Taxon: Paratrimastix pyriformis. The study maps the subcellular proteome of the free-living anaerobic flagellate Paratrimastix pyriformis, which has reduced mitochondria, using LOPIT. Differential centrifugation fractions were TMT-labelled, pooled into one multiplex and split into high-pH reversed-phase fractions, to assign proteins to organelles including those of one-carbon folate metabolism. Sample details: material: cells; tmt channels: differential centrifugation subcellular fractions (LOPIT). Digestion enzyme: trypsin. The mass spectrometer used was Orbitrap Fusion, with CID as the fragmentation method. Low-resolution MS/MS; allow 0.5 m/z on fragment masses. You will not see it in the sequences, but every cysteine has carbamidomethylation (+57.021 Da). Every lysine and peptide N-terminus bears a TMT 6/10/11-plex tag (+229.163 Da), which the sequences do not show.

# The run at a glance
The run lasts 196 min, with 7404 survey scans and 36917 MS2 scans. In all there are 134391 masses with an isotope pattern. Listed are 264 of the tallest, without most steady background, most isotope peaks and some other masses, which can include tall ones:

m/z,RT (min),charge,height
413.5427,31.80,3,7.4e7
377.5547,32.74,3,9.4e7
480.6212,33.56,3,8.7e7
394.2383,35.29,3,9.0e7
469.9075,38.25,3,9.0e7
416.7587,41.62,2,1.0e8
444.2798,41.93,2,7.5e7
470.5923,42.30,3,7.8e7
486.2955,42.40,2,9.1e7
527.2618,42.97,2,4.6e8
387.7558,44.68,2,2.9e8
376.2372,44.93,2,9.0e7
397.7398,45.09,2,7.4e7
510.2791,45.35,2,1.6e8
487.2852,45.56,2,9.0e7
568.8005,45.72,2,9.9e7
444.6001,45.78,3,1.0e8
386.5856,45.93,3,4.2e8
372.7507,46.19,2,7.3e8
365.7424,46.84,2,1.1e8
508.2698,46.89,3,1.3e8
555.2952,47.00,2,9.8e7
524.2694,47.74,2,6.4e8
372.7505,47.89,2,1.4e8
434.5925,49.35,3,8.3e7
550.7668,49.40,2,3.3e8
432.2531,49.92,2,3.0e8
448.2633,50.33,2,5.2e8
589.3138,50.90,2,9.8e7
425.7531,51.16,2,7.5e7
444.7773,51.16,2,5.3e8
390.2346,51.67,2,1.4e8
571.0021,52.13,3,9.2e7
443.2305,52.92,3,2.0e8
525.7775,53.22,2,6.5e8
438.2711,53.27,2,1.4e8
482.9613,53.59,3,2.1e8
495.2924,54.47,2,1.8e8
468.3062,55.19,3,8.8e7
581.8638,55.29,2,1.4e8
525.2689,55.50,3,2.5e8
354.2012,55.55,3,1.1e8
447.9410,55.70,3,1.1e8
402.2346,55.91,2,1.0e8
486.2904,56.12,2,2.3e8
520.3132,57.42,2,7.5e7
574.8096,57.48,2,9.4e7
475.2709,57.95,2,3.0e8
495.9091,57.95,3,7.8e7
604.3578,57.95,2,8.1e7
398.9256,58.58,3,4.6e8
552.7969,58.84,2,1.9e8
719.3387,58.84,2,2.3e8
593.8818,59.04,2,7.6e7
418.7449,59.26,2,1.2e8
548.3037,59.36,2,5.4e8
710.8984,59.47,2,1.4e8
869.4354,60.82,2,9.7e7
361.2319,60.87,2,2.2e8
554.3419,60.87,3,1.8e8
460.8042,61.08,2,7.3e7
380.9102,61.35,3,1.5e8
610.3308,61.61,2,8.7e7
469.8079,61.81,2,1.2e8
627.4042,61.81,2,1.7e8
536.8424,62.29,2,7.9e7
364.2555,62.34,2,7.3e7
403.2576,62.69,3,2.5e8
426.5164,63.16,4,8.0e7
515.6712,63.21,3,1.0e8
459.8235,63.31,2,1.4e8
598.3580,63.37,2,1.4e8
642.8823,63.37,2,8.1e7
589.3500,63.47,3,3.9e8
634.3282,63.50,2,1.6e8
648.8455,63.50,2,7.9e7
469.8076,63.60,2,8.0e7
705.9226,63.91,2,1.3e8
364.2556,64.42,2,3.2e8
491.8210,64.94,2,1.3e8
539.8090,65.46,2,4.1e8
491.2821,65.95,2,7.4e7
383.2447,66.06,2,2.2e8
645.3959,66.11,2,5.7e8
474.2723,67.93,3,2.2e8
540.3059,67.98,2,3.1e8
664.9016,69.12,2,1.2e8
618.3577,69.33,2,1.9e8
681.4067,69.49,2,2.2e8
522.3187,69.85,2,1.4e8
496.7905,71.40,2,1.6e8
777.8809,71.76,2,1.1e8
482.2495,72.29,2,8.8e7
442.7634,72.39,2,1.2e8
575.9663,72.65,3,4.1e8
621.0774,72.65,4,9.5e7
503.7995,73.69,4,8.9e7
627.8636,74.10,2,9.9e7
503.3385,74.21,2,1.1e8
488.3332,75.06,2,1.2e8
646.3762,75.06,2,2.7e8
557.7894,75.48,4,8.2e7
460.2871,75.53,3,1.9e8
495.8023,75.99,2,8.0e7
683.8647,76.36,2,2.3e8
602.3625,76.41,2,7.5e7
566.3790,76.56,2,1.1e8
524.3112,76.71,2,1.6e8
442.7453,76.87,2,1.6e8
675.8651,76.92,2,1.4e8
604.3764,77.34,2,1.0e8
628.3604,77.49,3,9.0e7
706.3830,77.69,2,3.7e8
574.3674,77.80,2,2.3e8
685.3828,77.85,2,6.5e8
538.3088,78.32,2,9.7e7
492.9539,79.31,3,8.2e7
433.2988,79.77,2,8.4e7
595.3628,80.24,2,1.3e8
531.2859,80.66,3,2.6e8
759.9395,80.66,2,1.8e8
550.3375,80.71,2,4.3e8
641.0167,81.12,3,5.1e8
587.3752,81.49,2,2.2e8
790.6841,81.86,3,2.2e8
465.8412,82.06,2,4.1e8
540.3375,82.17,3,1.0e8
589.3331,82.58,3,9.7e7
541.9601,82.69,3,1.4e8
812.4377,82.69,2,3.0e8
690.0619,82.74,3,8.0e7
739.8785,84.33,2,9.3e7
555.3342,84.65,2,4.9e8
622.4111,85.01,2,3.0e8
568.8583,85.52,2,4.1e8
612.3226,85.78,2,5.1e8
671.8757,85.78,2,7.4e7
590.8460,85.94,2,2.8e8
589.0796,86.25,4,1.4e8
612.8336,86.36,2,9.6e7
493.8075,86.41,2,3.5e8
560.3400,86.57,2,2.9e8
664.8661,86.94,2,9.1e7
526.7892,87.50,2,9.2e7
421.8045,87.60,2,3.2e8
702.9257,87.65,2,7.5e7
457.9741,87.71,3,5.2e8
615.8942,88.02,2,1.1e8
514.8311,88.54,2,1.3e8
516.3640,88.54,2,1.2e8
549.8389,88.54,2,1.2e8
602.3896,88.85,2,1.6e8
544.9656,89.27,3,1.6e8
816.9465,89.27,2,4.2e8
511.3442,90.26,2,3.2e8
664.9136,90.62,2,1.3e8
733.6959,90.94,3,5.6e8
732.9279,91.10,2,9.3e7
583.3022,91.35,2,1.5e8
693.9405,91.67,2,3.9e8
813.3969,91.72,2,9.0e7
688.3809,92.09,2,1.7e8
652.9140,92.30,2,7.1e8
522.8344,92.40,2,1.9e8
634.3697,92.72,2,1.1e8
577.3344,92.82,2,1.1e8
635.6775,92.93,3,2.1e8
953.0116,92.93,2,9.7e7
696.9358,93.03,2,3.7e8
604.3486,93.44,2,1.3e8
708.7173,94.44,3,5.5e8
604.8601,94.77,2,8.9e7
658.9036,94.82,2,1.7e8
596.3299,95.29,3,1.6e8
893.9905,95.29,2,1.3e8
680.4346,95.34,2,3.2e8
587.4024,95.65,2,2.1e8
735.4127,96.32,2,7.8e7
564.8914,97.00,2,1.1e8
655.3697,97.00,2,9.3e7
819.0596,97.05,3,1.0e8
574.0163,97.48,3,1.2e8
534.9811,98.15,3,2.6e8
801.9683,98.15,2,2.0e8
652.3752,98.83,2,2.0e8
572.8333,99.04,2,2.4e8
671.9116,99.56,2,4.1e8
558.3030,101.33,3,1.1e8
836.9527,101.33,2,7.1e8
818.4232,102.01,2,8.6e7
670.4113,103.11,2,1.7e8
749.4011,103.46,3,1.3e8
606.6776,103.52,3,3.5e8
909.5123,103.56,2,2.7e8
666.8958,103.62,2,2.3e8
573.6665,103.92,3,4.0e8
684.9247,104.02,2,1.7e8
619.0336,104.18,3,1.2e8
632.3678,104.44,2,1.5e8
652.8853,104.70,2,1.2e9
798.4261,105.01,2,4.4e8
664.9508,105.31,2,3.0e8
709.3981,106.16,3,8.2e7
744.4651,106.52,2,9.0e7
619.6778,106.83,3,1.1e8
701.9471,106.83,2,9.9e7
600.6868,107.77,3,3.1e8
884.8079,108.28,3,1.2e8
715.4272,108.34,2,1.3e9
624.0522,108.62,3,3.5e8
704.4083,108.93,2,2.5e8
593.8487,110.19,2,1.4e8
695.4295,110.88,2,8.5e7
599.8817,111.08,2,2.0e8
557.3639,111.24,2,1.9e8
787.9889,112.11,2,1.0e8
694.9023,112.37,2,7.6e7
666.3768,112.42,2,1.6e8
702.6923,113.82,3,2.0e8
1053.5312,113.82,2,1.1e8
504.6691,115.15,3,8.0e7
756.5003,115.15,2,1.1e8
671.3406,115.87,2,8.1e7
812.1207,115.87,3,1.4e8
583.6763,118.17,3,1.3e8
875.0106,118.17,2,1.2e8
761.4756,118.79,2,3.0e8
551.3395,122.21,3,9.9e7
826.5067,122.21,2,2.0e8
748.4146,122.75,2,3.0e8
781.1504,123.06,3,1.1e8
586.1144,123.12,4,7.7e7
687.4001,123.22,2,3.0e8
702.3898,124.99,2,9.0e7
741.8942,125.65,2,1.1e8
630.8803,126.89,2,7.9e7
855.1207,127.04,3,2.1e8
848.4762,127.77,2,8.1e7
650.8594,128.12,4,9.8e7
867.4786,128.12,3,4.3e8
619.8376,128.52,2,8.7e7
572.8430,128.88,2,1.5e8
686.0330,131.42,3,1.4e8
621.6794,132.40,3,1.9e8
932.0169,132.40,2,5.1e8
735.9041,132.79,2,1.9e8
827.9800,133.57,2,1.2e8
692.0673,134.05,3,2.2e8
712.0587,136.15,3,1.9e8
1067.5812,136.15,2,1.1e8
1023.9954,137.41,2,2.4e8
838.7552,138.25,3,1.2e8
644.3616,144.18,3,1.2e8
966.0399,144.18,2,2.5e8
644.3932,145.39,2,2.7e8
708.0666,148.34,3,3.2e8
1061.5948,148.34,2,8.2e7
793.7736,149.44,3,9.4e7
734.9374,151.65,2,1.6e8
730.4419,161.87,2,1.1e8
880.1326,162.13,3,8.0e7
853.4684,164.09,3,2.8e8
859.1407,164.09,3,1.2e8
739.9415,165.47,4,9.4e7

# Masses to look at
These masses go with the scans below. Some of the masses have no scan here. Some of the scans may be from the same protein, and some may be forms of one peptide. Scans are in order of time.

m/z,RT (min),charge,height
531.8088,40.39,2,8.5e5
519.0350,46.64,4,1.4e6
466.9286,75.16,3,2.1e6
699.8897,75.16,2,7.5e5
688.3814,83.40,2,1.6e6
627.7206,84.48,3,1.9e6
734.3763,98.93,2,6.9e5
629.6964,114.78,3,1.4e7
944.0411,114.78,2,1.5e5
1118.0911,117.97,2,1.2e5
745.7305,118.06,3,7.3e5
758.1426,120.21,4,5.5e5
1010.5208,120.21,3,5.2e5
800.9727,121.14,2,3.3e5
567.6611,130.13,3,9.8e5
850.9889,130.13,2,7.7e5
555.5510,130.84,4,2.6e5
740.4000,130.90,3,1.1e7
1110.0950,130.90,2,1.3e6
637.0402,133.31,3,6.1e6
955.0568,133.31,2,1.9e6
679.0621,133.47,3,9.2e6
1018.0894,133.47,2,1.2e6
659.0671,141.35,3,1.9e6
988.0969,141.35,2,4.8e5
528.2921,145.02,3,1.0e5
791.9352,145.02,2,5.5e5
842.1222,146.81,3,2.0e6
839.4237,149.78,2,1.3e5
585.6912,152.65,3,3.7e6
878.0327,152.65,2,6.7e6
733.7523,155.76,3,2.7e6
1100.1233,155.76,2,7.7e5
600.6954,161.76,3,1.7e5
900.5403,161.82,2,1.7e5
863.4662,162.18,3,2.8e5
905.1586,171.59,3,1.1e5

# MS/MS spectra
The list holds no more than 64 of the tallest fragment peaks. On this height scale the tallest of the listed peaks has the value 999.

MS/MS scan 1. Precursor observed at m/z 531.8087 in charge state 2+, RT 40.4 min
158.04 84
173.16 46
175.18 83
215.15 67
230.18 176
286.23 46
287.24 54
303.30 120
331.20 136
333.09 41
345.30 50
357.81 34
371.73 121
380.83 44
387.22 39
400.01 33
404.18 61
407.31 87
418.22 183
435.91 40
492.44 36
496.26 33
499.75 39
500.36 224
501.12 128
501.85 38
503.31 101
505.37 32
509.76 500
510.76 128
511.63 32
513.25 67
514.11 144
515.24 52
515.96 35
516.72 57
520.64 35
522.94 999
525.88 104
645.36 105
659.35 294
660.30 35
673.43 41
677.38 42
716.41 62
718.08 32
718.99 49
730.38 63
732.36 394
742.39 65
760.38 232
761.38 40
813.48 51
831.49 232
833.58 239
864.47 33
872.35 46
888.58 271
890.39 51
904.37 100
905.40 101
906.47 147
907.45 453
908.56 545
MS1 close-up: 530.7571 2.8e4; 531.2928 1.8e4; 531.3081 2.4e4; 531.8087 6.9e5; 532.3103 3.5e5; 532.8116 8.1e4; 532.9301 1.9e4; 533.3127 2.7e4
Proposed sequence: TSIQTAGR - secure
From: E3 ubiquitin-protein ligase listerin (PAPYR_2248, A0ABQ8UT10)
Peaks accounted for: y1-NH3 at 158.04 | y1 at 175.18 | y2-NH3 at 215.15 | y3-NH3 at 286.23 | a1 or y3 at 303.30 | b1 at 331.20 | y4-NH3 at 387.22 | y4 at 404.18 | b2 at 418.22 | a3 at 503.31 | b3-H2O at 513.25 | prec-H2O^2 at 522.94 | y6 at 645.36 | b4 at 659.35 | b4 iso1 at 660.30 | y7 at 732.36 | b5-H2O at 742.39 | b5 at 760.38 | b5 iso1 at 761.38 | b6-H2O at 813.48 | b6 at 831.49 | b7 at 888.58

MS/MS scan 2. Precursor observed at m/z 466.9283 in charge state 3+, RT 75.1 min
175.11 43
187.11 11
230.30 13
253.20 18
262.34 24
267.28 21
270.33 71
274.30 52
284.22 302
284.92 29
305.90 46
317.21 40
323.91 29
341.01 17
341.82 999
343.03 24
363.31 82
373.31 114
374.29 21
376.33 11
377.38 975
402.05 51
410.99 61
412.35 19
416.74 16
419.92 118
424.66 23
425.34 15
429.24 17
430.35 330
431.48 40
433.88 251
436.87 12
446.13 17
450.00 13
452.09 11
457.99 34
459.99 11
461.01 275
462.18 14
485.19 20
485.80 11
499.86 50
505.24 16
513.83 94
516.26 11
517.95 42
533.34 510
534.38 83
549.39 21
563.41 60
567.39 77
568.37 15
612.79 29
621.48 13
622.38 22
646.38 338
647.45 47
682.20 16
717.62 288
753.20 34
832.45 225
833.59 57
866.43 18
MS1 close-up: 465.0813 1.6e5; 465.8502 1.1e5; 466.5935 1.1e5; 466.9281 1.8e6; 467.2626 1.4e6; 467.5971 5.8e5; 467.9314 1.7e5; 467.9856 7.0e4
Proposed sequence: SIHDALCVVR - secure
From: T-complex protein 1 subunit delta (PAPYR_8727, A0ABQ8UA52)
Peaks accounted for: y1 at 175.11 | y4^2 at 267.28 | y2 at 274.30 | b3^2 at 284.22 | b1 at 317.21 | b4^2 at 341.82 | y3 at 373.31 | y3 iso1 at 374.29 | b5^2 at 377.38 | b2 at 430.35 | b2 iso1 at 431.48 | b6^2 at 433.88 | prec-H2O^3 at 461.01 | b7^2 at 513.83 | y4 at 533.34 | y4 iso1 at 534.38 | b3-H2O at 549.39 | b8^2 at 563.41 | b3 at 567.39 | b3 iso1 at 568.37 | b9^2 at 612.79 | y5 at 646.38 | y5 iso1 at 647.45 | y6 at 717.62 | y7 at 832.45 | y7 iso1 at 833.59

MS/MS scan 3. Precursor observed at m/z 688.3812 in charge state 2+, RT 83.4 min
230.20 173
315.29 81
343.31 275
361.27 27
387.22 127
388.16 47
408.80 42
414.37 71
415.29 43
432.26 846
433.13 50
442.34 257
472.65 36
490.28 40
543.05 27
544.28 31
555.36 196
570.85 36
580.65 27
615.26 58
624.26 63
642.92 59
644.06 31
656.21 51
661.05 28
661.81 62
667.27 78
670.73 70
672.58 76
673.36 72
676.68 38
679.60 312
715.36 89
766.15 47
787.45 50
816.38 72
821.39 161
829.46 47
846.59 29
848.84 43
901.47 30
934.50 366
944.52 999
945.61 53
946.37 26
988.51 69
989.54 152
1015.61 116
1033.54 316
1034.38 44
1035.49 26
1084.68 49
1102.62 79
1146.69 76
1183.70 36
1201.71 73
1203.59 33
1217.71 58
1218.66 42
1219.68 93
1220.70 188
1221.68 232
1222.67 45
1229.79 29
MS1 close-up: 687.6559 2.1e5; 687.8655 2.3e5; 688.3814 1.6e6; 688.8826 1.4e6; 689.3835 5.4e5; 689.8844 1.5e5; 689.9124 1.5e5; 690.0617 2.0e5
Proposed sequence: LVLCNDASVR - secure
From: E3 ubiquitin-protein ligase listerin (PAPYR_2248, A0ABQ8UT10)
Peaks accounted for: a1 at 315.29 | b1 at 343.31 | y3 at 361.27 | y4 at 432.26 | y4 iso1 at 433.13 | b2 at 442.34 | b3 at 555.36 | prec-H2O^2 at 679.60 | b4 at 715.36 | y7 at 821.39 | b5 at 829.46 | y8 at 934.50 | b6 at 944.52 | b6 iso1 at 945.61 | b7 at 1015.61 | y9 at 1033.54 | y9 iso1 at 1034.38 | b8-H2O at 1084.68 | b8 at 1102.62 | b9-H2O at 1183.70 | b9 at 1201.71

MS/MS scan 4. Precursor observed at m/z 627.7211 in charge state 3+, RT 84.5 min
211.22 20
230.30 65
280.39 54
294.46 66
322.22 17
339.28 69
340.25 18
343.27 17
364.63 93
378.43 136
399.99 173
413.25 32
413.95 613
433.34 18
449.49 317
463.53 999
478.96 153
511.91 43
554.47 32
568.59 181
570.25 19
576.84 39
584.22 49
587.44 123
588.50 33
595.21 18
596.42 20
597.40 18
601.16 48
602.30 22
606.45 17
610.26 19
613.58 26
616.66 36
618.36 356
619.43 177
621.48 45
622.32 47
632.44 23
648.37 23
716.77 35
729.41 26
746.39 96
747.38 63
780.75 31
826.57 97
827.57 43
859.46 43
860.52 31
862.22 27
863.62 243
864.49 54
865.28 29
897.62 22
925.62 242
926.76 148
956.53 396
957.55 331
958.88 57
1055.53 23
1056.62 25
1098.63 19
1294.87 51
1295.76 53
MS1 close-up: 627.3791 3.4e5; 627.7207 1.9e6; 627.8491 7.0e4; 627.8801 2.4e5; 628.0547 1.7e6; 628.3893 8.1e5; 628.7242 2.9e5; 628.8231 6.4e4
Proposed sequence: KPAAVPLQPAQFR - secure
From: Ribosome biogenesis protein NOP53 (PAPYR_1133, A0ABQ8UVJ4)
Peaks accounted for: b1^2 at 294.46 | y2 at 322.22 | b3^2 at 378.43 | b4^2 at 413.95 | b5^2 at 463.53 | y8^2 at 478.96 | b6^2 at 511.91 | b7^2 at 568.59 | b1 at 587.44 | b1 iso1 at 588.50 | y5 at 618.36 | y5 iso1 at 619.43 | b8^2 at 632.44 | y6-NH3 at 729.41 | y6 at 746.39 | b4 at 826.57 | b4 iso1 at 827.57 | y7 at 859.46 | y7 iso1 at 860.52 | a5 at 897.62 | b5 at 925.62 | b5 iso1 at 926.76 | y8 at 956.53 | y9 at 1055.53 | y12 at 1294.87

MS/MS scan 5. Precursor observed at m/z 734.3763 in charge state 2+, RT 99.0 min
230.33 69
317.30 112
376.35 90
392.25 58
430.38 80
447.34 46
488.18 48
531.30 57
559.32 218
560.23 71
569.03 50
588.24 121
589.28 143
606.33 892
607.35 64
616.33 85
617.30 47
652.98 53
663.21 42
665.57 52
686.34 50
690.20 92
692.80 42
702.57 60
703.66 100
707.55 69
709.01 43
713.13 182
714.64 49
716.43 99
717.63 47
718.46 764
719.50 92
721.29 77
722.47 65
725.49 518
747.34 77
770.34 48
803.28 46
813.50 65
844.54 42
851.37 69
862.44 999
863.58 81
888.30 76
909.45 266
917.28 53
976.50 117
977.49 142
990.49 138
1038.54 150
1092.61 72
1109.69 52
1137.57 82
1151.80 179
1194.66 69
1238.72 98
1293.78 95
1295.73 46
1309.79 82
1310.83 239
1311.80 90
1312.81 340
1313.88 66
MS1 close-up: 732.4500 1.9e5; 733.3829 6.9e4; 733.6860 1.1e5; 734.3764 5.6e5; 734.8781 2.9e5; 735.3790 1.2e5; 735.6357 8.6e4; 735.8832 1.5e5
Proposed sequence: SLEGMDQFGVR - secure
From: T-complex protein 1 subunit delta (PAPYR_8727, A0ABQ8UA52)
Peaks accounted for: b1 at 317.30 | b2 at 430.38 | a3 at 531.30 | b3 at 559.32 | b3 iso1 at 560.23 | y5-NH3 at 589.28 | y5 at 606.33 | y5 iso1 at 607.35 | b4 at 616.33 | y6 at 721.29 | prec-H2O^2 at 725.49 | b5 at 747.34 | b6-H2O at 844.54 | b6 at 862.44 | b6 iso1 at 863.58 | y8 at 909.45 | b7 at 990.49 | y9 at 1038.54 | b8 at 1137.57 | b9 at 1194.66 | b10 at 1293.78

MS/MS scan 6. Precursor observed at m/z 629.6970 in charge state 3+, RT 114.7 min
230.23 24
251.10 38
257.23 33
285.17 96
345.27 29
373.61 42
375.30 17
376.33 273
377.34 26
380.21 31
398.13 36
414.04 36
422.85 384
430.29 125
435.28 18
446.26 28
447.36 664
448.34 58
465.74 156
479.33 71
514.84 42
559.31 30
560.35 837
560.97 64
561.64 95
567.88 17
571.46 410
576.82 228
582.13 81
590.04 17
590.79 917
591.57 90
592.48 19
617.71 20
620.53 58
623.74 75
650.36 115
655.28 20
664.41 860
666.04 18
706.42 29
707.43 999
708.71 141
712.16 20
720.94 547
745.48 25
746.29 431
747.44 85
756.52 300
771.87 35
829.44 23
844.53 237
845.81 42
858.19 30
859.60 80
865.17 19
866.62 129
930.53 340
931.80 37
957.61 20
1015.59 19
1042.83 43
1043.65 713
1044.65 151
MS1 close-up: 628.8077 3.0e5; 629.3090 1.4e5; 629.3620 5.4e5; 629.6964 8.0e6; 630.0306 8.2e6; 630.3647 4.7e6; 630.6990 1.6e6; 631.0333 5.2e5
Proposed sequence: DATNDLALHFLAK - secure
From: T-complex protein 1 subunit delta (PAPYR_8727, A0ABQ8UA52)
Peaks accounted for: b1 at 345.27 | y1 at 376.33 | y1 iso1 at 377.34 | y5^2 at 422.85 | b6^2 or y2-NH3 at 430.29 | y2 at 447.36 | y2 iso1 at 448.34 | b7^2 at 465.74 | y6^2 at 479.33 | y7^2 at 514.84 | y3 at 560.35 | y8^2 at 571.46 | b9^2 at 590.79 | prec-H2O^3 at 623.74 | b10^2 at 664.41 | y4 at 707.43 | b11^2 at 720.94 | b5 at 746.29 | b5 iso1 at 747.44 | b12^2 at 756.52 | y5 at 844.53 | b6 at 859.60 | b7 at 930.53 | y6 at 957.61 | b8 at 1043.65 | b8 iso1 at 1044.65

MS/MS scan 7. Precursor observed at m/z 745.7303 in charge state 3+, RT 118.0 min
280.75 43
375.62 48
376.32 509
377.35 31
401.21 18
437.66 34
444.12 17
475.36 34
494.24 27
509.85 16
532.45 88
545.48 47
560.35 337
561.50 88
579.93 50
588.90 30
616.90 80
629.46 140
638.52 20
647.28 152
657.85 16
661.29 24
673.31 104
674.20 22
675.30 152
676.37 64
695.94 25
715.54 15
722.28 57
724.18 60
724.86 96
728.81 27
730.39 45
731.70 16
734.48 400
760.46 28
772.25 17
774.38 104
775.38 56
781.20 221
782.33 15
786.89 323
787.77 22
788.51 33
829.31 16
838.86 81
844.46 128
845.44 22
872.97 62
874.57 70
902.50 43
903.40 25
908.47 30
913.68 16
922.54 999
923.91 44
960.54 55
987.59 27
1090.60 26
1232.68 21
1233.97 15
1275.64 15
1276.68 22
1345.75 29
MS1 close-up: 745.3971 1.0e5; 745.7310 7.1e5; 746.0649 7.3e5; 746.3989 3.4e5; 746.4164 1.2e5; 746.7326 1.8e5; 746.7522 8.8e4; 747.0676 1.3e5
Proposed sequence: TLGCLPM(+15.99)ASVDGLDPSK - secure
From: T-complex protein 1 subunit delta (PAPYR_8727, A0ABQ8UA52)
Peaks accounted for: y3^2 at 280.75 | y1 at 376.32 | y1 iso1 at 377.35 | b8^2 at 545.48 | y3 at 560.35 | y3 iso1 at 561.50 | b9-H2O^2 at 579.93 | b9^2 at 588.90 | b10-H2O^2 at 629.46 | b10^2 at 638.52 | b4 at 661.29 | y4 at 675.30 | y4 iso1 at 676.37 | b11^2 at 695.94 | b5 at 774.38 | b5 iso1 at 775.38 | b13^2 at 781.20 | y5 at 788.51 | b14^2 at 838.86 | y7 at 960.54 | b10 at 1275.64

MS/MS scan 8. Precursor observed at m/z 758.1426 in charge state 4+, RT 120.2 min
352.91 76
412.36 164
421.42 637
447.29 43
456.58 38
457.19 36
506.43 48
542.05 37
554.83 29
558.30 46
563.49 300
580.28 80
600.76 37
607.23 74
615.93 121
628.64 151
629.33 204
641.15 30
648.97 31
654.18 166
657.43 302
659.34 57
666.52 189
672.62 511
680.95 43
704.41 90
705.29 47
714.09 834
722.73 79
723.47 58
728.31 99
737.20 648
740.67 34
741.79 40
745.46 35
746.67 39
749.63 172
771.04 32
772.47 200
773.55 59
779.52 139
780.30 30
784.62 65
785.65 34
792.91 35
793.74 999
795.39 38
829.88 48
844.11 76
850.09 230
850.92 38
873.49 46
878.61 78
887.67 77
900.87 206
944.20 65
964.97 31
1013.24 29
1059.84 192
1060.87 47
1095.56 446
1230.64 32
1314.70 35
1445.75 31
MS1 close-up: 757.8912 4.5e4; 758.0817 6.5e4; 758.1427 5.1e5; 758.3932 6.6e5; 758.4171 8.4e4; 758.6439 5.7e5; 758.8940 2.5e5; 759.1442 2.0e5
Proposed sequence: GGDVTITNDGATILESMNVAHPCAK - secure
From: T-complex protein 1 subunit delta (PAPYR_8727, A0ABQ8UA52)
Peaks accounted for: y4^2 at 352.91 | y5^2 at 421.42 | y2 at 447.29 | y7^2 at 506.43 | b4 at 558.30 | y8^2 at 563.49 | b10^2 at 580.28 | y3 at 607.23 | b11^2 at 615.93 | y9^2 at 628.64 | b12-H2O^2 at 657.43 | b5 at 659.34 | b12^2 at 666.52 | y10^2 at 672.62 | y4 at 704.41 | y4 iso1 at 705.29 | b13-H2O^2 at 714.09 | y11^2 at 737.20 | b6 at 772.47 | b6 iso1 at 773.55 | b14^2 at 779.52 | y12^2 at 793.74 | b15^2 at 844.11 | y13^2 at 850.09 | b7 at 873.49 | b16^2 at 887.67 | y14^2 at 900.87 | b19^2 at 1059.84 | b11 at 1230.64

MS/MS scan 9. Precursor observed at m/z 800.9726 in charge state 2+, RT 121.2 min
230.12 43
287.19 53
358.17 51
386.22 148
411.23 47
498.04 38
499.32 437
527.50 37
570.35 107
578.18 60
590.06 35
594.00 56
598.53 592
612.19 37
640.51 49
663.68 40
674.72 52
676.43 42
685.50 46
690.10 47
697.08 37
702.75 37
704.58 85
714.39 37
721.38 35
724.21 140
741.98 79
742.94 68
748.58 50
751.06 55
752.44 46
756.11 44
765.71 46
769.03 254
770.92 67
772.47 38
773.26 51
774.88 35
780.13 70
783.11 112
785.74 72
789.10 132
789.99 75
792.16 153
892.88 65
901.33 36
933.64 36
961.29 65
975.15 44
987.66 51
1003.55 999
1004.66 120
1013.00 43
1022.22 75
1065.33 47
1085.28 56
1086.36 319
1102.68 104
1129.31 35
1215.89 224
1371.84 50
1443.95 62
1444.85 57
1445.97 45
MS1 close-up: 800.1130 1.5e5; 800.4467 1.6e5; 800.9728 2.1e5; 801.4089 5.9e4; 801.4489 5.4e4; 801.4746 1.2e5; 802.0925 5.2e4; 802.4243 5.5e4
Proposed sequence: unassigned

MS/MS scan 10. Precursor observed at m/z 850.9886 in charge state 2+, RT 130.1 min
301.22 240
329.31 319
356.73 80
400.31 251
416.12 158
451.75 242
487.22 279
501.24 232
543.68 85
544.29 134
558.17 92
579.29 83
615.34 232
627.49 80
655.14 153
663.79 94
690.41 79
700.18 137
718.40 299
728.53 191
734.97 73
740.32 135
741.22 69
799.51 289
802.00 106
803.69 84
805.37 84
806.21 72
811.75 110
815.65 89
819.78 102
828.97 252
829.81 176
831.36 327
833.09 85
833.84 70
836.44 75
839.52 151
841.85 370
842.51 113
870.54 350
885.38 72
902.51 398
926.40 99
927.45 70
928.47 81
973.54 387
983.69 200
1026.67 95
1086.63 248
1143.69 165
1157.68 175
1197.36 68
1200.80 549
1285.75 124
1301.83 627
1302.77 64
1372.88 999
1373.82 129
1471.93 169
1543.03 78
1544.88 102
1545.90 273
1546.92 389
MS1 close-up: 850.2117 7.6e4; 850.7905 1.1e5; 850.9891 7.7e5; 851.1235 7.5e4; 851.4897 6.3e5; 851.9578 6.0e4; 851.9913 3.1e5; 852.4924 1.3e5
Proposed sequence: VATGCLAALAQLAGR - secure
From: E3 ubiquitin-protein ligase listerin (PAPYR_2248, A0ABQ8UT10)
Peaks accounted for: a1 at 301.22 | b1 at 329.31 | b2 at 400.31 | b3 at 501.24 | y5 at 544.29 | y6 at 615.34 | a5 at 690.41 | b5 at 718.40 | y7 at 728.53 | y8 at 799.51 | b6 at 831.36 | prec-H2O^2 at 841.85 | y9 at 870.54 | b7 at 902.51 | b8 at 973.54 | y10 at 983.69 | b9 at 1086.63 | y11 at 1143.69 | b10 at 1157.68 | y12 at 1200.80 | b11 at 1285.75 | y13 at 1301.83 | y13 iso1 at 1302.77 | y14 at 1372.88 | y14 iso1 at 1373.82

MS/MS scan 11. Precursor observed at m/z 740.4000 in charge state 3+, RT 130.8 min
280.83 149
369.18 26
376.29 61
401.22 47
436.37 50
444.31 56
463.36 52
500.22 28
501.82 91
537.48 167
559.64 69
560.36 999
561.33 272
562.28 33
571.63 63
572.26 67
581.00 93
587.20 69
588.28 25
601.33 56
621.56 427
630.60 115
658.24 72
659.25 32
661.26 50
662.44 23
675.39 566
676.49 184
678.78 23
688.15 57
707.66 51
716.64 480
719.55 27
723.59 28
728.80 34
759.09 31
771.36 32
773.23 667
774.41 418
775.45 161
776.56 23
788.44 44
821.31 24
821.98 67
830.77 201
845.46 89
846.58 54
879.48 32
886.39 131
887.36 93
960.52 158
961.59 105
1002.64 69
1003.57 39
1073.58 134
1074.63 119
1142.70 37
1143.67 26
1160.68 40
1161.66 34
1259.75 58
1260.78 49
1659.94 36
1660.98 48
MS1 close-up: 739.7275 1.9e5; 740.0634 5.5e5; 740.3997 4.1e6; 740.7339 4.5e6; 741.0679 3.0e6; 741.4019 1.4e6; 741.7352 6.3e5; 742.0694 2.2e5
Relative to scan 7, this peptide measures about 15.99 Da lighter. Shared peaks include that scan's b4, y1, y3, y3^2, y4, y5 and y7. Shifted by that mass, divided by the ion's charge: scan 7's b8^2 to 537.48, b9^2 to 581.00, b10 to 1259.75, b10^2 to 630.60, b13^2 to 773.23.
Proposed sequence: TLGCLPMASVDGLDPSK - secure
From: T-complex protein 1 subunit delta (PAPYR_8727, A0ABQ8UA52)
Peaks accounted for: y3^2 at 280.83 | y1 at 376.29 | b2 at 444.31 | y2 at 463.36 | b7^2 at 501.82 | b8^2 at 537.48 | y3 at 560.36 | y3 iso1 at 561.33 | b9^2 at 581.00 | b10-H2O^2 at 621.56 | b10^2 at 630.60 | b4 at 661.26 | b4 iso1 at 662.44 | y4 at 675.39 | y4 iso1 at 676.49 | b12^2 at 716.64 | y12^2 at 723.59 | b13^2 at 773.23 | y5 at 788.44 | b14^2 at 830.77 | y6 at 845.46 | y6 iso1 at 846.58 | y7 at 960.52 | y7 iso1 at 961.59 | b7 at 1002.64 | b7 iso1 at 1003.57 | b8 at 1073.58 | b9 at 1160.68 | b9 iso1 at 1161.66 | b10 at 1259.75 | b10 iso1 at 1260.78 | b14 at 1659.94

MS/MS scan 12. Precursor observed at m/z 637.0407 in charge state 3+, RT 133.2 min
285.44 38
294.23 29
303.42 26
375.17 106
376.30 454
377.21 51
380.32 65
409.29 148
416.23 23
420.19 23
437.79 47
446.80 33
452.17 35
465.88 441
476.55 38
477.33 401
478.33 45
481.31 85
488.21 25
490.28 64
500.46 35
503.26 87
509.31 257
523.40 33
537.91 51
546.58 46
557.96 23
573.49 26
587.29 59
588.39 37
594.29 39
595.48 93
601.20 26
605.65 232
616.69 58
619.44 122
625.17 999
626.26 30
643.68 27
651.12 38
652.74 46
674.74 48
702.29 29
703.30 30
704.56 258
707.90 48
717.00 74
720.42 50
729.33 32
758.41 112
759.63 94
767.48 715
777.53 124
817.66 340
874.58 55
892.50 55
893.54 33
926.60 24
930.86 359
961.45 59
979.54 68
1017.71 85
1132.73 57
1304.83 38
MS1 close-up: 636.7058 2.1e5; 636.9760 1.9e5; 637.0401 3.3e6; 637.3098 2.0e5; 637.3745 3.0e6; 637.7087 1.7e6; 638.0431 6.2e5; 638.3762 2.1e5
Proposed sequence: YIVVLLSDGDQTK - secure
From: VWFA domain-containing protein (PAPYR_2428, A0ABQ8UX80)
Peaks accounted for: y1 at 376.30 | y1 iso1 at 377.21 | b5^2 at 409.29 | y6^2 at 446.80 | b6^2 at 465.88 | y2 at 477.33 | y7-H2O^2 at 481.31 | y7^2 at 490.28 | b7^2 at 509.31 | b9^2 at 595.48 | y3 or b3 at 605.65 | b4 at 704.56 | b11^2 at 717.00 | y4 at 720.42 | b12-H2O^2 at 758.41 | b12^2 at 767.48 | y5 at 777.53 | b5 at 817.66 | y6 at 892.50 | y6 iso1 at 893.54 | b6 at 930.86 | y7 at 979.54 | b7 at 1017.71 | b8 at 1132.73

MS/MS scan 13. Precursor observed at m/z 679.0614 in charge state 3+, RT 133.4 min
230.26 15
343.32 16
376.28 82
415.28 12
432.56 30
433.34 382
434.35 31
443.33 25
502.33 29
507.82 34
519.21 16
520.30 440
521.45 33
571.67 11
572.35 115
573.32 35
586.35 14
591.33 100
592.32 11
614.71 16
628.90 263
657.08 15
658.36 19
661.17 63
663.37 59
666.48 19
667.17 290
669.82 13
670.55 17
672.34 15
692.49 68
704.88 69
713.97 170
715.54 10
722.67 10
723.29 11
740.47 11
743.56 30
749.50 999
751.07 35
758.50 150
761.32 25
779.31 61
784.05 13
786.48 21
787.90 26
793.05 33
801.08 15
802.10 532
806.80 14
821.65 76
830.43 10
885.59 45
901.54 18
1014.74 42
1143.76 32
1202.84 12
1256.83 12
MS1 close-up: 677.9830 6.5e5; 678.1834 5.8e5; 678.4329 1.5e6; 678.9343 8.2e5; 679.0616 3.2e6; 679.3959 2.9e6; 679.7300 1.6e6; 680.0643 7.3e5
Proposed sequence: LATASLVEEISTASGK - secure
From: T-complex protein 1 subunit delta (PAPYR_8727, A0ABQ8UA52)
Peaks accounted for: y1 at 376.28 | y2 at 433.34 | y2 iso1 at 434.35 | b8^2 at 507.82 | y3 at 520.30 | y3 iso1 at 521.45 | b9^2 at 572.35 | y4 at 591.33 | y4 iso1 at 592.32 | b10^2 at 628.90 | b11-H2O^2 at 663.37 | y5 at 692.49 | b12-H2O^2 at 713.97 | b13-H2O^2 at 749.50 | b13^2 or a6 at 758.50 | y6 at 779.31 | b6 at 786.48 | b14-H2O^2 at 793.05 | b14^2 at 802.10 | b15-H2O^2 at 821.65 | b7 at 885.59 | b8 at 1014.74 | b9 at 1143.76

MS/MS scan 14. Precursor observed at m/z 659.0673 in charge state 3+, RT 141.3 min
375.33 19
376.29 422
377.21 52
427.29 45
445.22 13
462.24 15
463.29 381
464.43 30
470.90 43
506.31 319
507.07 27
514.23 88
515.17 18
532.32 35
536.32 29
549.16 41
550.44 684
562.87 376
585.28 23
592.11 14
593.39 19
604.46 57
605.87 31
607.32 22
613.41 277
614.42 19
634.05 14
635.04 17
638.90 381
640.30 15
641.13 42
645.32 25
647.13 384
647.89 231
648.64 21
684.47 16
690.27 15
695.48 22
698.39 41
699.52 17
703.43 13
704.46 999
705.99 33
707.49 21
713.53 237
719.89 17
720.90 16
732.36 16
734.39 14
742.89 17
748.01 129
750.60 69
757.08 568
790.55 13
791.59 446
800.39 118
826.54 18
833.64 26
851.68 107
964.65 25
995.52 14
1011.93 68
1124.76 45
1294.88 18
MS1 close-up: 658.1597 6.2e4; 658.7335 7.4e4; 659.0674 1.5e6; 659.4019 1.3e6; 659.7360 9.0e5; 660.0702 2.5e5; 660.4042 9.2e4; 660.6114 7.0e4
Proposed sequence: ELLIQNAITSLSSK - secure
From: T-complex protein 1 subunit delta (PAPYR_8727, A0ABQ8UA52)
Peaks accounted for: y1 at 376.29 | y1 iso1 at 377.21 | y2 at 463.29 | y2 iso1 at 464.43 | b7^2 at 506.31 | y3-H2O at 532.32 | y3 at 550.44 | b8^2 at 562.87 | b3 at 585.28 | b9-H2O^2 at 604.46 | b9^2 at 613.41 | b4 at 698.39 | b4 iso1 at 699.52 | b11-H2O^2 at 704.46 | b11^2 at 713.53 | b12-H2O^2 at 748.01 | y5 at 750.60 | b12^2 at 757.08 | b13-H2O^2 at 791.59 | b13^2 or y13-H2O^2 at 800.39 | y6-H2O at 833.64 | y6 at 851.68 | y7 at 964.65 | b8 at 1124.76

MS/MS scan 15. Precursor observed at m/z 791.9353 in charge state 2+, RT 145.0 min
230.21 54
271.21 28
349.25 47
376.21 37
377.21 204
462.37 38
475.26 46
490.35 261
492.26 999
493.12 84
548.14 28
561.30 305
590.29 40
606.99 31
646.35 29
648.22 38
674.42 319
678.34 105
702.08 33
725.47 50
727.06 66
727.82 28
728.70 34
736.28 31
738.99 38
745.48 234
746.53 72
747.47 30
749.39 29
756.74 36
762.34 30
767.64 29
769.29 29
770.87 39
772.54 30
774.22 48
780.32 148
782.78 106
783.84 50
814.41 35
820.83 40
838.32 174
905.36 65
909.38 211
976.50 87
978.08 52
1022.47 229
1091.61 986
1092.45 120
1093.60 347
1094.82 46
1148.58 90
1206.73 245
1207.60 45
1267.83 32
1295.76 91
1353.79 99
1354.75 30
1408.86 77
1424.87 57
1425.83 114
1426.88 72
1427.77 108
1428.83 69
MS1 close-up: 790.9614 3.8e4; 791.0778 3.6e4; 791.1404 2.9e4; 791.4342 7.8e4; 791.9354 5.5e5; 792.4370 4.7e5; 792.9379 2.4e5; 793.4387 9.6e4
Proposed sequence: FLALACADGFLR - secure
From: Transducin family protein (PAPYR_9704, A0ABQ8U7Q8)
Peaks accounted for: y2-NH3 at 271.21 | a1 at 349.25 | b1 at 377.21 | a2 at 462.37 | y4-NH3 at 475.26 | b2 at 490.35 | y4 at 492.26 | y4 iso1 at 493.12 | b3 at 561.30 | y5-NH3 at 590.29 | a4 at 646.35 | b4 at 674.42 | y6 at 678.34 | b5 at 745.48 | b5 iso1 at 746.53 | prec-H2O^2 at 782.78 | y7 at 838.32 | b6 at 905.36 | y8 at 909.38 | b7 at 976.50 | y9 at 1022.47 | b8 at 1091.61 | b8 iso1 at 1092.45 | y10 at 1093.60 | b9 at 1148.58 | y11 at 1206.73 | y11 iso1 at 1207.60 | b10 at 1295.76 | b11 at 1408.86

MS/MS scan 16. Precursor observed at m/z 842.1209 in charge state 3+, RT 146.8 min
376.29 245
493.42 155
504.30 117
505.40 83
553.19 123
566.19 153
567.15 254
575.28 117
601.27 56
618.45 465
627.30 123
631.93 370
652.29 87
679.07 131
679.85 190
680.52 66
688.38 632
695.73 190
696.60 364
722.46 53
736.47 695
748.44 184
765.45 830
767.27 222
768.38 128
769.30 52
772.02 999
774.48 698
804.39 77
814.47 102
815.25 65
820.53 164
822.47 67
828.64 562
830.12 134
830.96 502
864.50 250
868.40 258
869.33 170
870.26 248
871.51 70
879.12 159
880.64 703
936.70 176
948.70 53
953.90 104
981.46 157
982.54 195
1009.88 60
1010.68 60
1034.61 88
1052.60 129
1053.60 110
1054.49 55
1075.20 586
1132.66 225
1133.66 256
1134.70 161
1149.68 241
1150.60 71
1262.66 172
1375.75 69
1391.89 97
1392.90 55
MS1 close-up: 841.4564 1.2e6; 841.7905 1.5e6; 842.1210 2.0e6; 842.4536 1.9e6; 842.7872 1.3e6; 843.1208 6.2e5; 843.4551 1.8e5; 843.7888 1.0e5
Proposed sequence: LGGAM(+15.99)EDTELIDGLVFNQK - secure
From: T-complex protein 1 subunit delta (PAPYR_8727, A0ABQ8UA52)
Peaks accounted for: y1 at 376.29 | y2 at 504.30 | b9^2 or y8^2 at 575.28 | y3 at 618.45 | y9^2 or b10^2 at 631.93 | b11^2 or y10^2 at 688.38 | y4-NH3 at 748.44 | y4 at 765.45 | b13^2 at 774.48 | b6 at 804.39 | b14^2 at 830.96 | y5 at 864.50 | b15^2 at 880.64 | b16^2 at 953.90 | y7 at 1034.61 | b18^2 at 1075.20 | y8-NH3 at 1132.66 | y8 at 1149.68 | y8 iso1 at 1150.60 | b10 or y9 at 1262.66

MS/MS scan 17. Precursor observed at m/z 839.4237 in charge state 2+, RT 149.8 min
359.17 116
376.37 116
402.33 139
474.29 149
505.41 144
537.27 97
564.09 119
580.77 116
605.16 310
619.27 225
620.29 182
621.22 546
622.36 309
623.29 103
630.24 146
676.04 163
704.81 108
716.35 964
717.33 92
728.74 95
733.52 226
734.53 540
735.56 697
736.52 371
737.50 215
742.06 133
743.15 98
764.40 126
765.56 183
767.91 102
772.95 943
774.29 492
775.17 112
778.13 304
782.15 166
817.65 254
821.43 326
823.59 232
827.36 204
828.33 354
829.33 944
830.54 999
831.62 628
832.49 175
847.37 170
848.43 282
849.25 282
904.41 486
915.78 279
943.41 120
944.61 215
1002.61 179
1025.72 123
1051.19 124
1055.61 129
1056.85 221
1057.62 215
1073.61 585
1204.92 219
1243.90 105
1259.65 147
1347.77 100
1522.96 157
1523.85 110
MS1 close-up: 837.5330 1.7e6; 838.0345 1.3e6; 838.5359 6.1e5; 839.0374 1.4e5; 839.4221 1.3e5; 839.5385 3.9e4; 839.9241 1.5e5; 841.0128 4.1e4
Relative to scan 11, this peptide measures about 541.35 Da lighter. Shared peaks include that scan's b7, b8 and b10.
Proposed sequence: TLGCLPMASVDGLD - probable
From: T-complex protein 1 subunit delta (PAPYR_8727, A0ABQ8UA52)
Peaks accounted for: y6 at 605.16 | y7 at 676.04 | b5 at 774.29 | b5 iso1 at 775.17 | prec-H2O^2 at 830.54 | y9 at 904.41 | b7 at 1002.61 | b8-H2O at 1055.61 | b8 at 1073.61 | b10 at 1259.65 | y13 at 1347.77

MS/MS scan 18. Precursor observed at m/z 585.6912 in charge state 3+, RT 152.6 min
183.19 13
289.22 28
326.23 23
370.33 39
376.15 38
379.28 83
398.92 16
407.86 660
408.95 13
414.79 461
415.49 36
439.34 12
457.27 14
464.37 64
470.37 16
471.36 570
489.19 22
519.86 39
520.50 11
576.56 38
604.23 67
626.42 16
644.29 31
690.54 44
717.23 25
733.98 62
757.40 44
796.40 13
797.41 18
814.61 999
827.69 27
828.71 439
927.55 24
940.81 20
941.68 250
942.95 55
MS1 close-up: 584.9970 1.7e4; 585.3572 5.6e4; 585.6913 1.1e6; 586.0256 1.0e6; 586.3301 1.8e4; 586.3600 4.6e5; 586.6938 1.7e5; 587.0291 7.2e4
Proposed sequence: ILTSIAIPLDLSNR - secure
From: T-complex protein 1 subunit delta (PAPYR_8727, A0ABQ8UA52)
Peaks accounted for: y2 at 289.22 | y3 at 376.15 | b5^2 at 379.28 | y7^2 at 407.86 | b6^2 at 414.79 | y8^2 at 464.37 | b7^2 at 471.36 | y4 at 489.19 | b8^2 at 519.86 | b9^2 at 576.56 | y5 at 604.23 | b4 at 644.29 | b11^2 at 690.54 | y6 at 717.23 | b12^2 at 733.98 | b5 at 757.40 | y7 at 814.61 | b6 at 828.71 | y8 at 927.55 | b7 at 941.68

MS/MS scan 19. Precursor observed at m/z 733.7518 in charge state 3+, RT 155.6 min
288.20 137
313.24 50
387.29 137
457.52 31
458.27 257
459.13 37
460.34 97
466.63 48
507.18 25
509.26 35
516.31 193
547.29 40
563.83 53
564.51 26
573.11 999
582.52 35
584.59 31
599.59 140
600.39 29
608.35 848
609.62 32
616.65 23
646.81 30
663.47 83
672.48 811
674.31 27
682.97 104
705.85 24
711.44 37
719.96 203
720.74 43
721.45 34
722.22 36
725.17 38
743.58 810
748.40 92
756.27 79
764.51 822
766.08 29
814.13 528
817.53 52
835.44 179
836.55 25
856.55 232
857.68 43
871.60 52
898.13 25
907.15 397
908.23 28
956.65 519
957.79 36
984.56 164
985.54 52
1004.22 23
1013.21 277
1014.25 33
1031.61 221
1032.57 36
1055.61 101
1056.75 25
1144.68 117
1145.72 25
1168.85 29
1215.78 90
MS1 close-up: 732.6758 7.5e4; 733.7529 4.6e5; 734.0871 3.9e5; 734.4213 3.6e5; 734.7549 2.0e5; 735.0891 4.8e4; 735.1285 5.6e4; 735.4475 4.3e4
Proposed sequence: MVSSNSPVLAQLAVDAVLR - secure
From: T-complex protein 1 subunit delta (PAPYR_8727, A0ABQ8UA52)
Peaks accounted for: y2 at 288.20 | y3 at 387.29 | y4 at 458.27 | y4 iso1 at 459.13 | b2 at 460.34 | b8^2 at 516.31 | b3 at 547.29 | b9-H2O^2 at 563.83 | b9^2 at 573.11 | b10-H2O^2 at 599.59 | b10^2 at 608.35 | b11-H2O^2 at 663.47 | y6 or b11^2 at 672.48 | y13^2 at 682.97 | b12-H2O^2 at 719.96 | y7 at 743.58 | b5 at 748.40 | b13^2 at 764.51 | b14^2 at 814.13 | b6 at 835.44 | b6 iso1 at 836.55 | y8 at 856.55 | y8 iso1 at 857.68 | b15^2 at 871.60 | b16-H2O^2 at 898.13 | b16^2 at 907.15 | b17^2 at 956.65 | y9 at 984.56 | y9 iso1 at 985.54 | b18-H2O^2 at 1004.22 | b18^2 at 1013.21 | b8 at 1031.61 | b8 iso1 at 1032.57 | y10 at 1055.61 | y10 iso1 at 1056.75 | b9 at 1144.68 | b9 iso1 at 1145.72 | y11 at 1168.85 | b10 at 1215.78

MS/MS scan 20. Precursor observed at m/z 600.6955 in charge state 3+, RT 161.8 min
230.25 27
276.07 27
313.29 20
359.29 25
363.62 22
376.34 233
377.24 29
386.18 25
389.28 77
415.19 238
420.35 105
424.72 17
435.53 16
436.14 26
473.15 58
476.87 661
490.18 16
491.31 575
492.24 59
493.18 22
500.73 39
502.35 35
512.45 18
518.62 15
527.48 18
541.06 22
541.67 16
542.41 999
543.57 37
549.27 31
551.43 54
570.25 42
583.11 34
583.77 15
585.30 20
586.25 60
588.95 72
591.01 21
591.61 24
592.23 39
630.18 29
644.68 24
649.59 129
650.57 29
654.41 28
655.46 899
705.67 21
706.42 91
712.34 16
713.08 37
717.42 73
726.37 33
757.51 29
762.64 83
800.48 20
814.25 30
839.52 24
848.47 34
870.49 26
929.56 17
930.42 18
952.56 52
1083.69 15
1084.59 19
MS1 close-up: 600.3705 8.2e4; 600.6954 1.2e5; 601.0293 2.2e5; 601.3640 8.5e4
Proposed sequence: NAPVDLLMLLDK - secure
From: VWFA domain-containing protein (PAPYR_2428, A0ABQ8UX80)
Peaks accounted for: y1 at 376.34 | y1 iso1 at 377.24 | b2 at 415.19 | b6^2 at 420.35 | b7^2 at 476.87 | y2 at 491.31 | y2 iso1 at 492.24 | b8^2 at 542.41 | b10^2 at 655.46 | b11^2 at 713.08 | y4 at 717.42 | b5 at 726.37 | b6 at 839.52 | y5 at 848.47 | b7 at 952.56 | b8 at 1083.69

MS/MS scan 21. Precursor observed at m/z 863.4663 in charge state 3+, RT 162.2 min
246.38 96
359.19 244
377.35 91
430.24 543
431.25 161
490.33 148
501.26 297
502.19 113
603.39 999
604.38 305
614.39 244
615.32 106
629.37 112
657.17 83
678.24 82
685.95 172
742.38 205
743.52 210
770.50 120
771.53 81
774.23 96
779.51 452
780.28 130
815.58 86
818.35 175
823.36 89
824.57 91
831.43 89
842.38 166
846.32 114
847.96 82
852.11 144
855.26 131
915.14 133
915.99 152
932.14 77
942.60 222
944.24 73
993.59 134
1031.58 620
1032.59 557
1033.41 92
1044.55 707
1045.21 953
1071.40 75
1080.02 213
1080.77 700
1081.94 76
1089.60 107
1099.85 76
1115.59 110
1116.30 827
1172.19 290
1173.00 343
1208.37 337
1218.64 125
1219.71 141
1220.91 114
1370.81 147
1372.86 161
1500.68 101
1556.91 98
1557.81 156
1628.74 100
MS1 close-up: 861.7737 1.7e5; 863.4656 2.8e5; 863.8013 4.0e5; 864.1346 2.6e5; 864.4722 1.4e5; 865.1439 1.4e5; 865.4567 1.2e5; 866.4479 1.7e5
Proposed sequence: FLLPGGGCPEIEM(+15.99)SLQLAALAR - secure
From: T-complex protein 1 subunit delta (PAPYR_8727, A0ABQ8UA52)
Peaks accounted for: y3 at 359.19 | b1 at 377.35 | y4 at 430.24 | y4 iso1 at 431.25 | b2 at 490.33 | y5 at 501.26 | y5 iso1 at 502.19 | b3 at 603.39 | b3 iso1 at 604.38 | y6 at 614.39 | y6 iso1 at 615.32 | b10^2 at 629.37 | b11^2 at 685.95 | y7 at 742.38 | y14-H2O^2 at 770.50 | y14^2 at 779.51 | b15-H2O^2 at 915.14 | y9 at 942.60 | y19^2 at 993.59 | b8 at 1031.58 | b17^2 at 1044.55 | b18^2 at 1080.02 | y10 at 1089.60 | b19^2 at 1115.59 | b20^2 at 1172.19 | y11 at 1218.64 | b11 at 1370.81 | y14 at 1557.81 | b13-H2O at 1628.74

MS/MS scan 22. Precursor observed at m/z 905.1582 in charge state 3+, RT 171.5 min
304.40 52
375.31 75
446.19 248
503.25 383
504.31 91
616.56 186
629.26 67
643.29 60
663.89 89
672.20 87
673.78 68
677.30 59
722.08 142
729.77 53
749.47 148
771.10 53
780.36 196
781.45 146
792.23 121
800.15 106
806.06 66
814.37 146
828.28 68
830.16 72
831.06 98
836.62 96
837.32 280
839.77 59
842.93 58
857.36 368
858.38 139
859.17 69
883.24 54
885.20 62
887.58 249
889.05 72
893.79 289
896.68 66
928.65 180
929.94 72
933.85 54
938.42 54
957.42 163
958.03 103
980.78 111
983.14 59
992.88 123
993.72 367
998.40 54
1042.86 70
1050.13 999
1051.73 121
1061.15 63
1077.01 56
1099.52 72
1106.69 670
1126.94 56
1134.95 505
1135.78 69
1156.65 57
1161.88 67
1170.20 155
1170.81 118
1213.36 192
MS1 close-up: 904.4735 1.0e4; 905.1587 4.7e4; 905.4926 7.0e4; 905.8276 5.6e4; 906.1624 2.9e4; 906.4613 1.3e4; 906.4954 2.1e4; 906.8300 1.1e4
Proposed sequence: AQDVEAGDGTTSVVIIAGALLGAAER - probable
From: T-complex protein 1 subunit delta (PAPYR_8727, A0ABQ8UA52)
Peaks accounted for: y3 at 375.31 | y4 at 446.19 | y5 at 503.25 | y5 iso1 at 504.31 | y6 at 616.56 | b4 at 643.29 | b13-H2O^2 at 722.08 | y16^2 at 771.10 | b14^2 at 780.36 | b15^2 at 837.32 | y9 at 857.36 | y9 iso1 at 858.38 | b16^2 at 893.79 | y10 at 928.65 | b18^2 at 957.42 | b19^2 at 992.88 | b8-NH3 at 998.40 | b22^2 at 1134.95 | b23^2 at 1170.20

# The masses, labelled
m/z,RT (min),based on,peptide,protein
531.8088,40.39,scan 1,TSIQTAGR,E3 ubiquitin-protein ligase listerin (A0ABQ8UT10)
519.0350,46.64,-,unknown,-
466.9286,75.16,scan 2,SIHDALCVVR,T-complex protein 1 subunit delta (A0ABQ8UA52)
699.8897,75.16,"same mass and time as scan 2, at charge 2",SIHDALCVVR,T-complex protein 1 subunit delta (A0ABQ8UA52)
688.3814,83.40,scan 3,LVLCNDASVR,E3 ubiquitin-protein ligase listerin (A0ABQ8UT10)
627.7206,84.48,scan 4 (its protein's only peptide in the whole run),KPAAVPLQPAQFR,Ribosome biogenesis protein NOP53 (A0ABQ8UVJ4) (rests on one peptide)
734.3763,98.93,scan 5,SLEGMDQFGVR,T-complex protein 1 subunit delta (A0ABQ8UA52)
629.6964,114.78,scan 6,DATNDLALHFLAK,T-complex protein 1 subunit delta (A0ABQ8UA52)
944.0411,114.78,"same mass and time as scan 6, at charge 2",DATNDLALHFLAK,T-complex protein 1 subunit delta (A0ABQ8UA52)
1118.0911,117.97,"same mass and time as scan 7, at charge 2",TLGCLPM(+15.99)ASVDGLDPSK,T-complex protein 1 subunit delta (A0ABQ8UA52)
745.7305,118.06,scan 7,TLGCLPM(+15.99)ASVDGLDPSK,T-complex protein 1 subunit delta (A0ABQ8UA52)
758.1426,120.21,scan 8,GGDVTITNDGATILESMNVAHPCAK,T-complex protein 1 subunit delta (A0ABQ8UA52)
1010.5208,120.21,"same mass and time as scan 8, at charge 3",GGDVTITNDGATILESMNVAHPCAK,T-complex protein 1 subunit delta (A0ABQ8UA52)
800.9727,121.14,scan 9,unknown,-
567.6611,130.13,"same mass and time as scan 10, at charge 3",VATGCLAALAQLAGR,E3 ubiquitin-protein ligase listerin (A0ABQ8UT10)
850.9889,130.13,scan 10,VATGCLAALAQLAGR,E3 ubiquitin-protein ligase listerin (A0ABQ8UT10)
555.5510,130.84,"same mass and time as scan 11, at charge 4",TLGCLPMASVDGLDPSK,T-complex protein 1 subunit delta (A0ABQ8UA52)
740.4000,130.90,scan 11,TLGCLPMASVDGLDPSK,T-complex protein 1 subunit delta (A0ABQ8UA52)
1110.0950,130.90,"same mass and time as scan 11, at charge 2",TLGCLPMASVDGLDPSK,T-complex protein 1 subunit delta (A0ABQ8UA52)
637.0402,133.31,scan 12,YIVVLLSDGDQTK,VWFA domain-containing protein (A0ABQ8UX80)
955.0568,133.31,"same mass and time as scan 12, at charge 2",YIVVLLSDGDQTK,VWFA domain-containing protein (A0ABQ8UX80)
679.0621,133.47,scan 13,LATASLVEEISTASGK,T-complex protein 1 subunit delta (A0ABQ8UA52)
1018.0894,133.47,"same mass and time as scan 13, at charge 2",LATASLVEEISTASGK,T-complex protein 1 subunit delta (A0ABQ8UA52)
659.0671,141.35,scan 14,ELLIQNAITSLSSK,T-complex protein 1 subunit delta (A0ABQ8UA52)
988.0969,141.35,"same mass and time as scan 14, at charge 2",ELLIQNAITSLSSK,T-complex protein 1 subunit delta (A0ABQ8UA52)
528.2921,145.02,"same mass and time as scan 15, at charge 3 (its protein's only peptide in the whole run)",FLALACADGFLR,Transducin family protein (A0ABQ8U7Q8) (rests on one peptide)
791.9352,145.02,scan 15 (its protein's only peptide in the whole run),FLALACADGFLR,Transducin family protein (A0ABQ8U7Q8) (rests on one peptide)
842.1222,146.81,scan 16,LGGAM(+15.99)EDTELIDGLVFNQK,T-complex protein 1 subunit delta (A0ABQ8UA52)
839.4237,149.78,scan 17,TLGCLPMASVDGLD,T-complex protein 1 subunit delta (A0ABQ8UA52)
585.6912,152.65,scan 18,ILTSIAIPLDLSNR,T-complex protein 1 subunit delta (A0ABQ8UA52)
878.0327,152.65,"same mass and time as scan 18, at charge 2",ILTSIAIPLDLSNR,T-complex protein 1 subunit delta (A0ABQ8UA52)
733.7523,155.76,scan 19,MVSSNSPVLAQLAVDAVLR,T-complex protein 1 subunit delta (A0ABQ8UA52)
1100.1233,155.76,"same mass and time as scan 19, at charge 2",MVSSNSPVLAQLAVDAVLR,T-complex protein 1 subunit delta (A0ABQ8UA52)
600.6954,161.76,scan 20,NAPVDLLMLLDK,VWFA domain-containing protein (A0ABQ8UX80)
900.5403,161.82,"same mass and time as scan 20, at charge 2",NAPVDLLMLLDK,VWFA domain-containing protein (A0ABQ8UX80)
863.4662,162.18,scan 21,FLLPGGGCPEIEM(+15.99)SLQLAALAR,T-complex protein 1 subunit delta (A0ABQ8UA52)
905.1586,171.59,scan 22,AQDVEAGDGTTSVVIIAGALLGAAER,T-complex protein 1 subunit delta (A0ABQ8UA52)

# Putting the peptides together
- Scans 1, 3 and 10: 3 peptides of E3 ubiquitin-protein ligase listerin (PAPYR_2248, A0ABQ8UT10). These scans cover residues 95-104, 113-120 and 204-218 of its 438 residues.
- Scans 2, 5, 6, 7, 8, 11, 13, 14, 16, 17, 18, 19, 21 and 22: 13 peptides of T-complex protein 1 subunit delta (PAPYR_8727, A0ABQ8UA52). These scans cover residues 43-67, 75-100, 125-171, 192-210, 287-299, 319-351, 383-392 and 399-431 of its 518 residues.
- Scans 12 and 20: 2 peptides of VWFA domain-containing protein (PAPYR_2428, A0ABQ8UX80). These scans cover residues 38-49 and 148-160 of its 404 residues.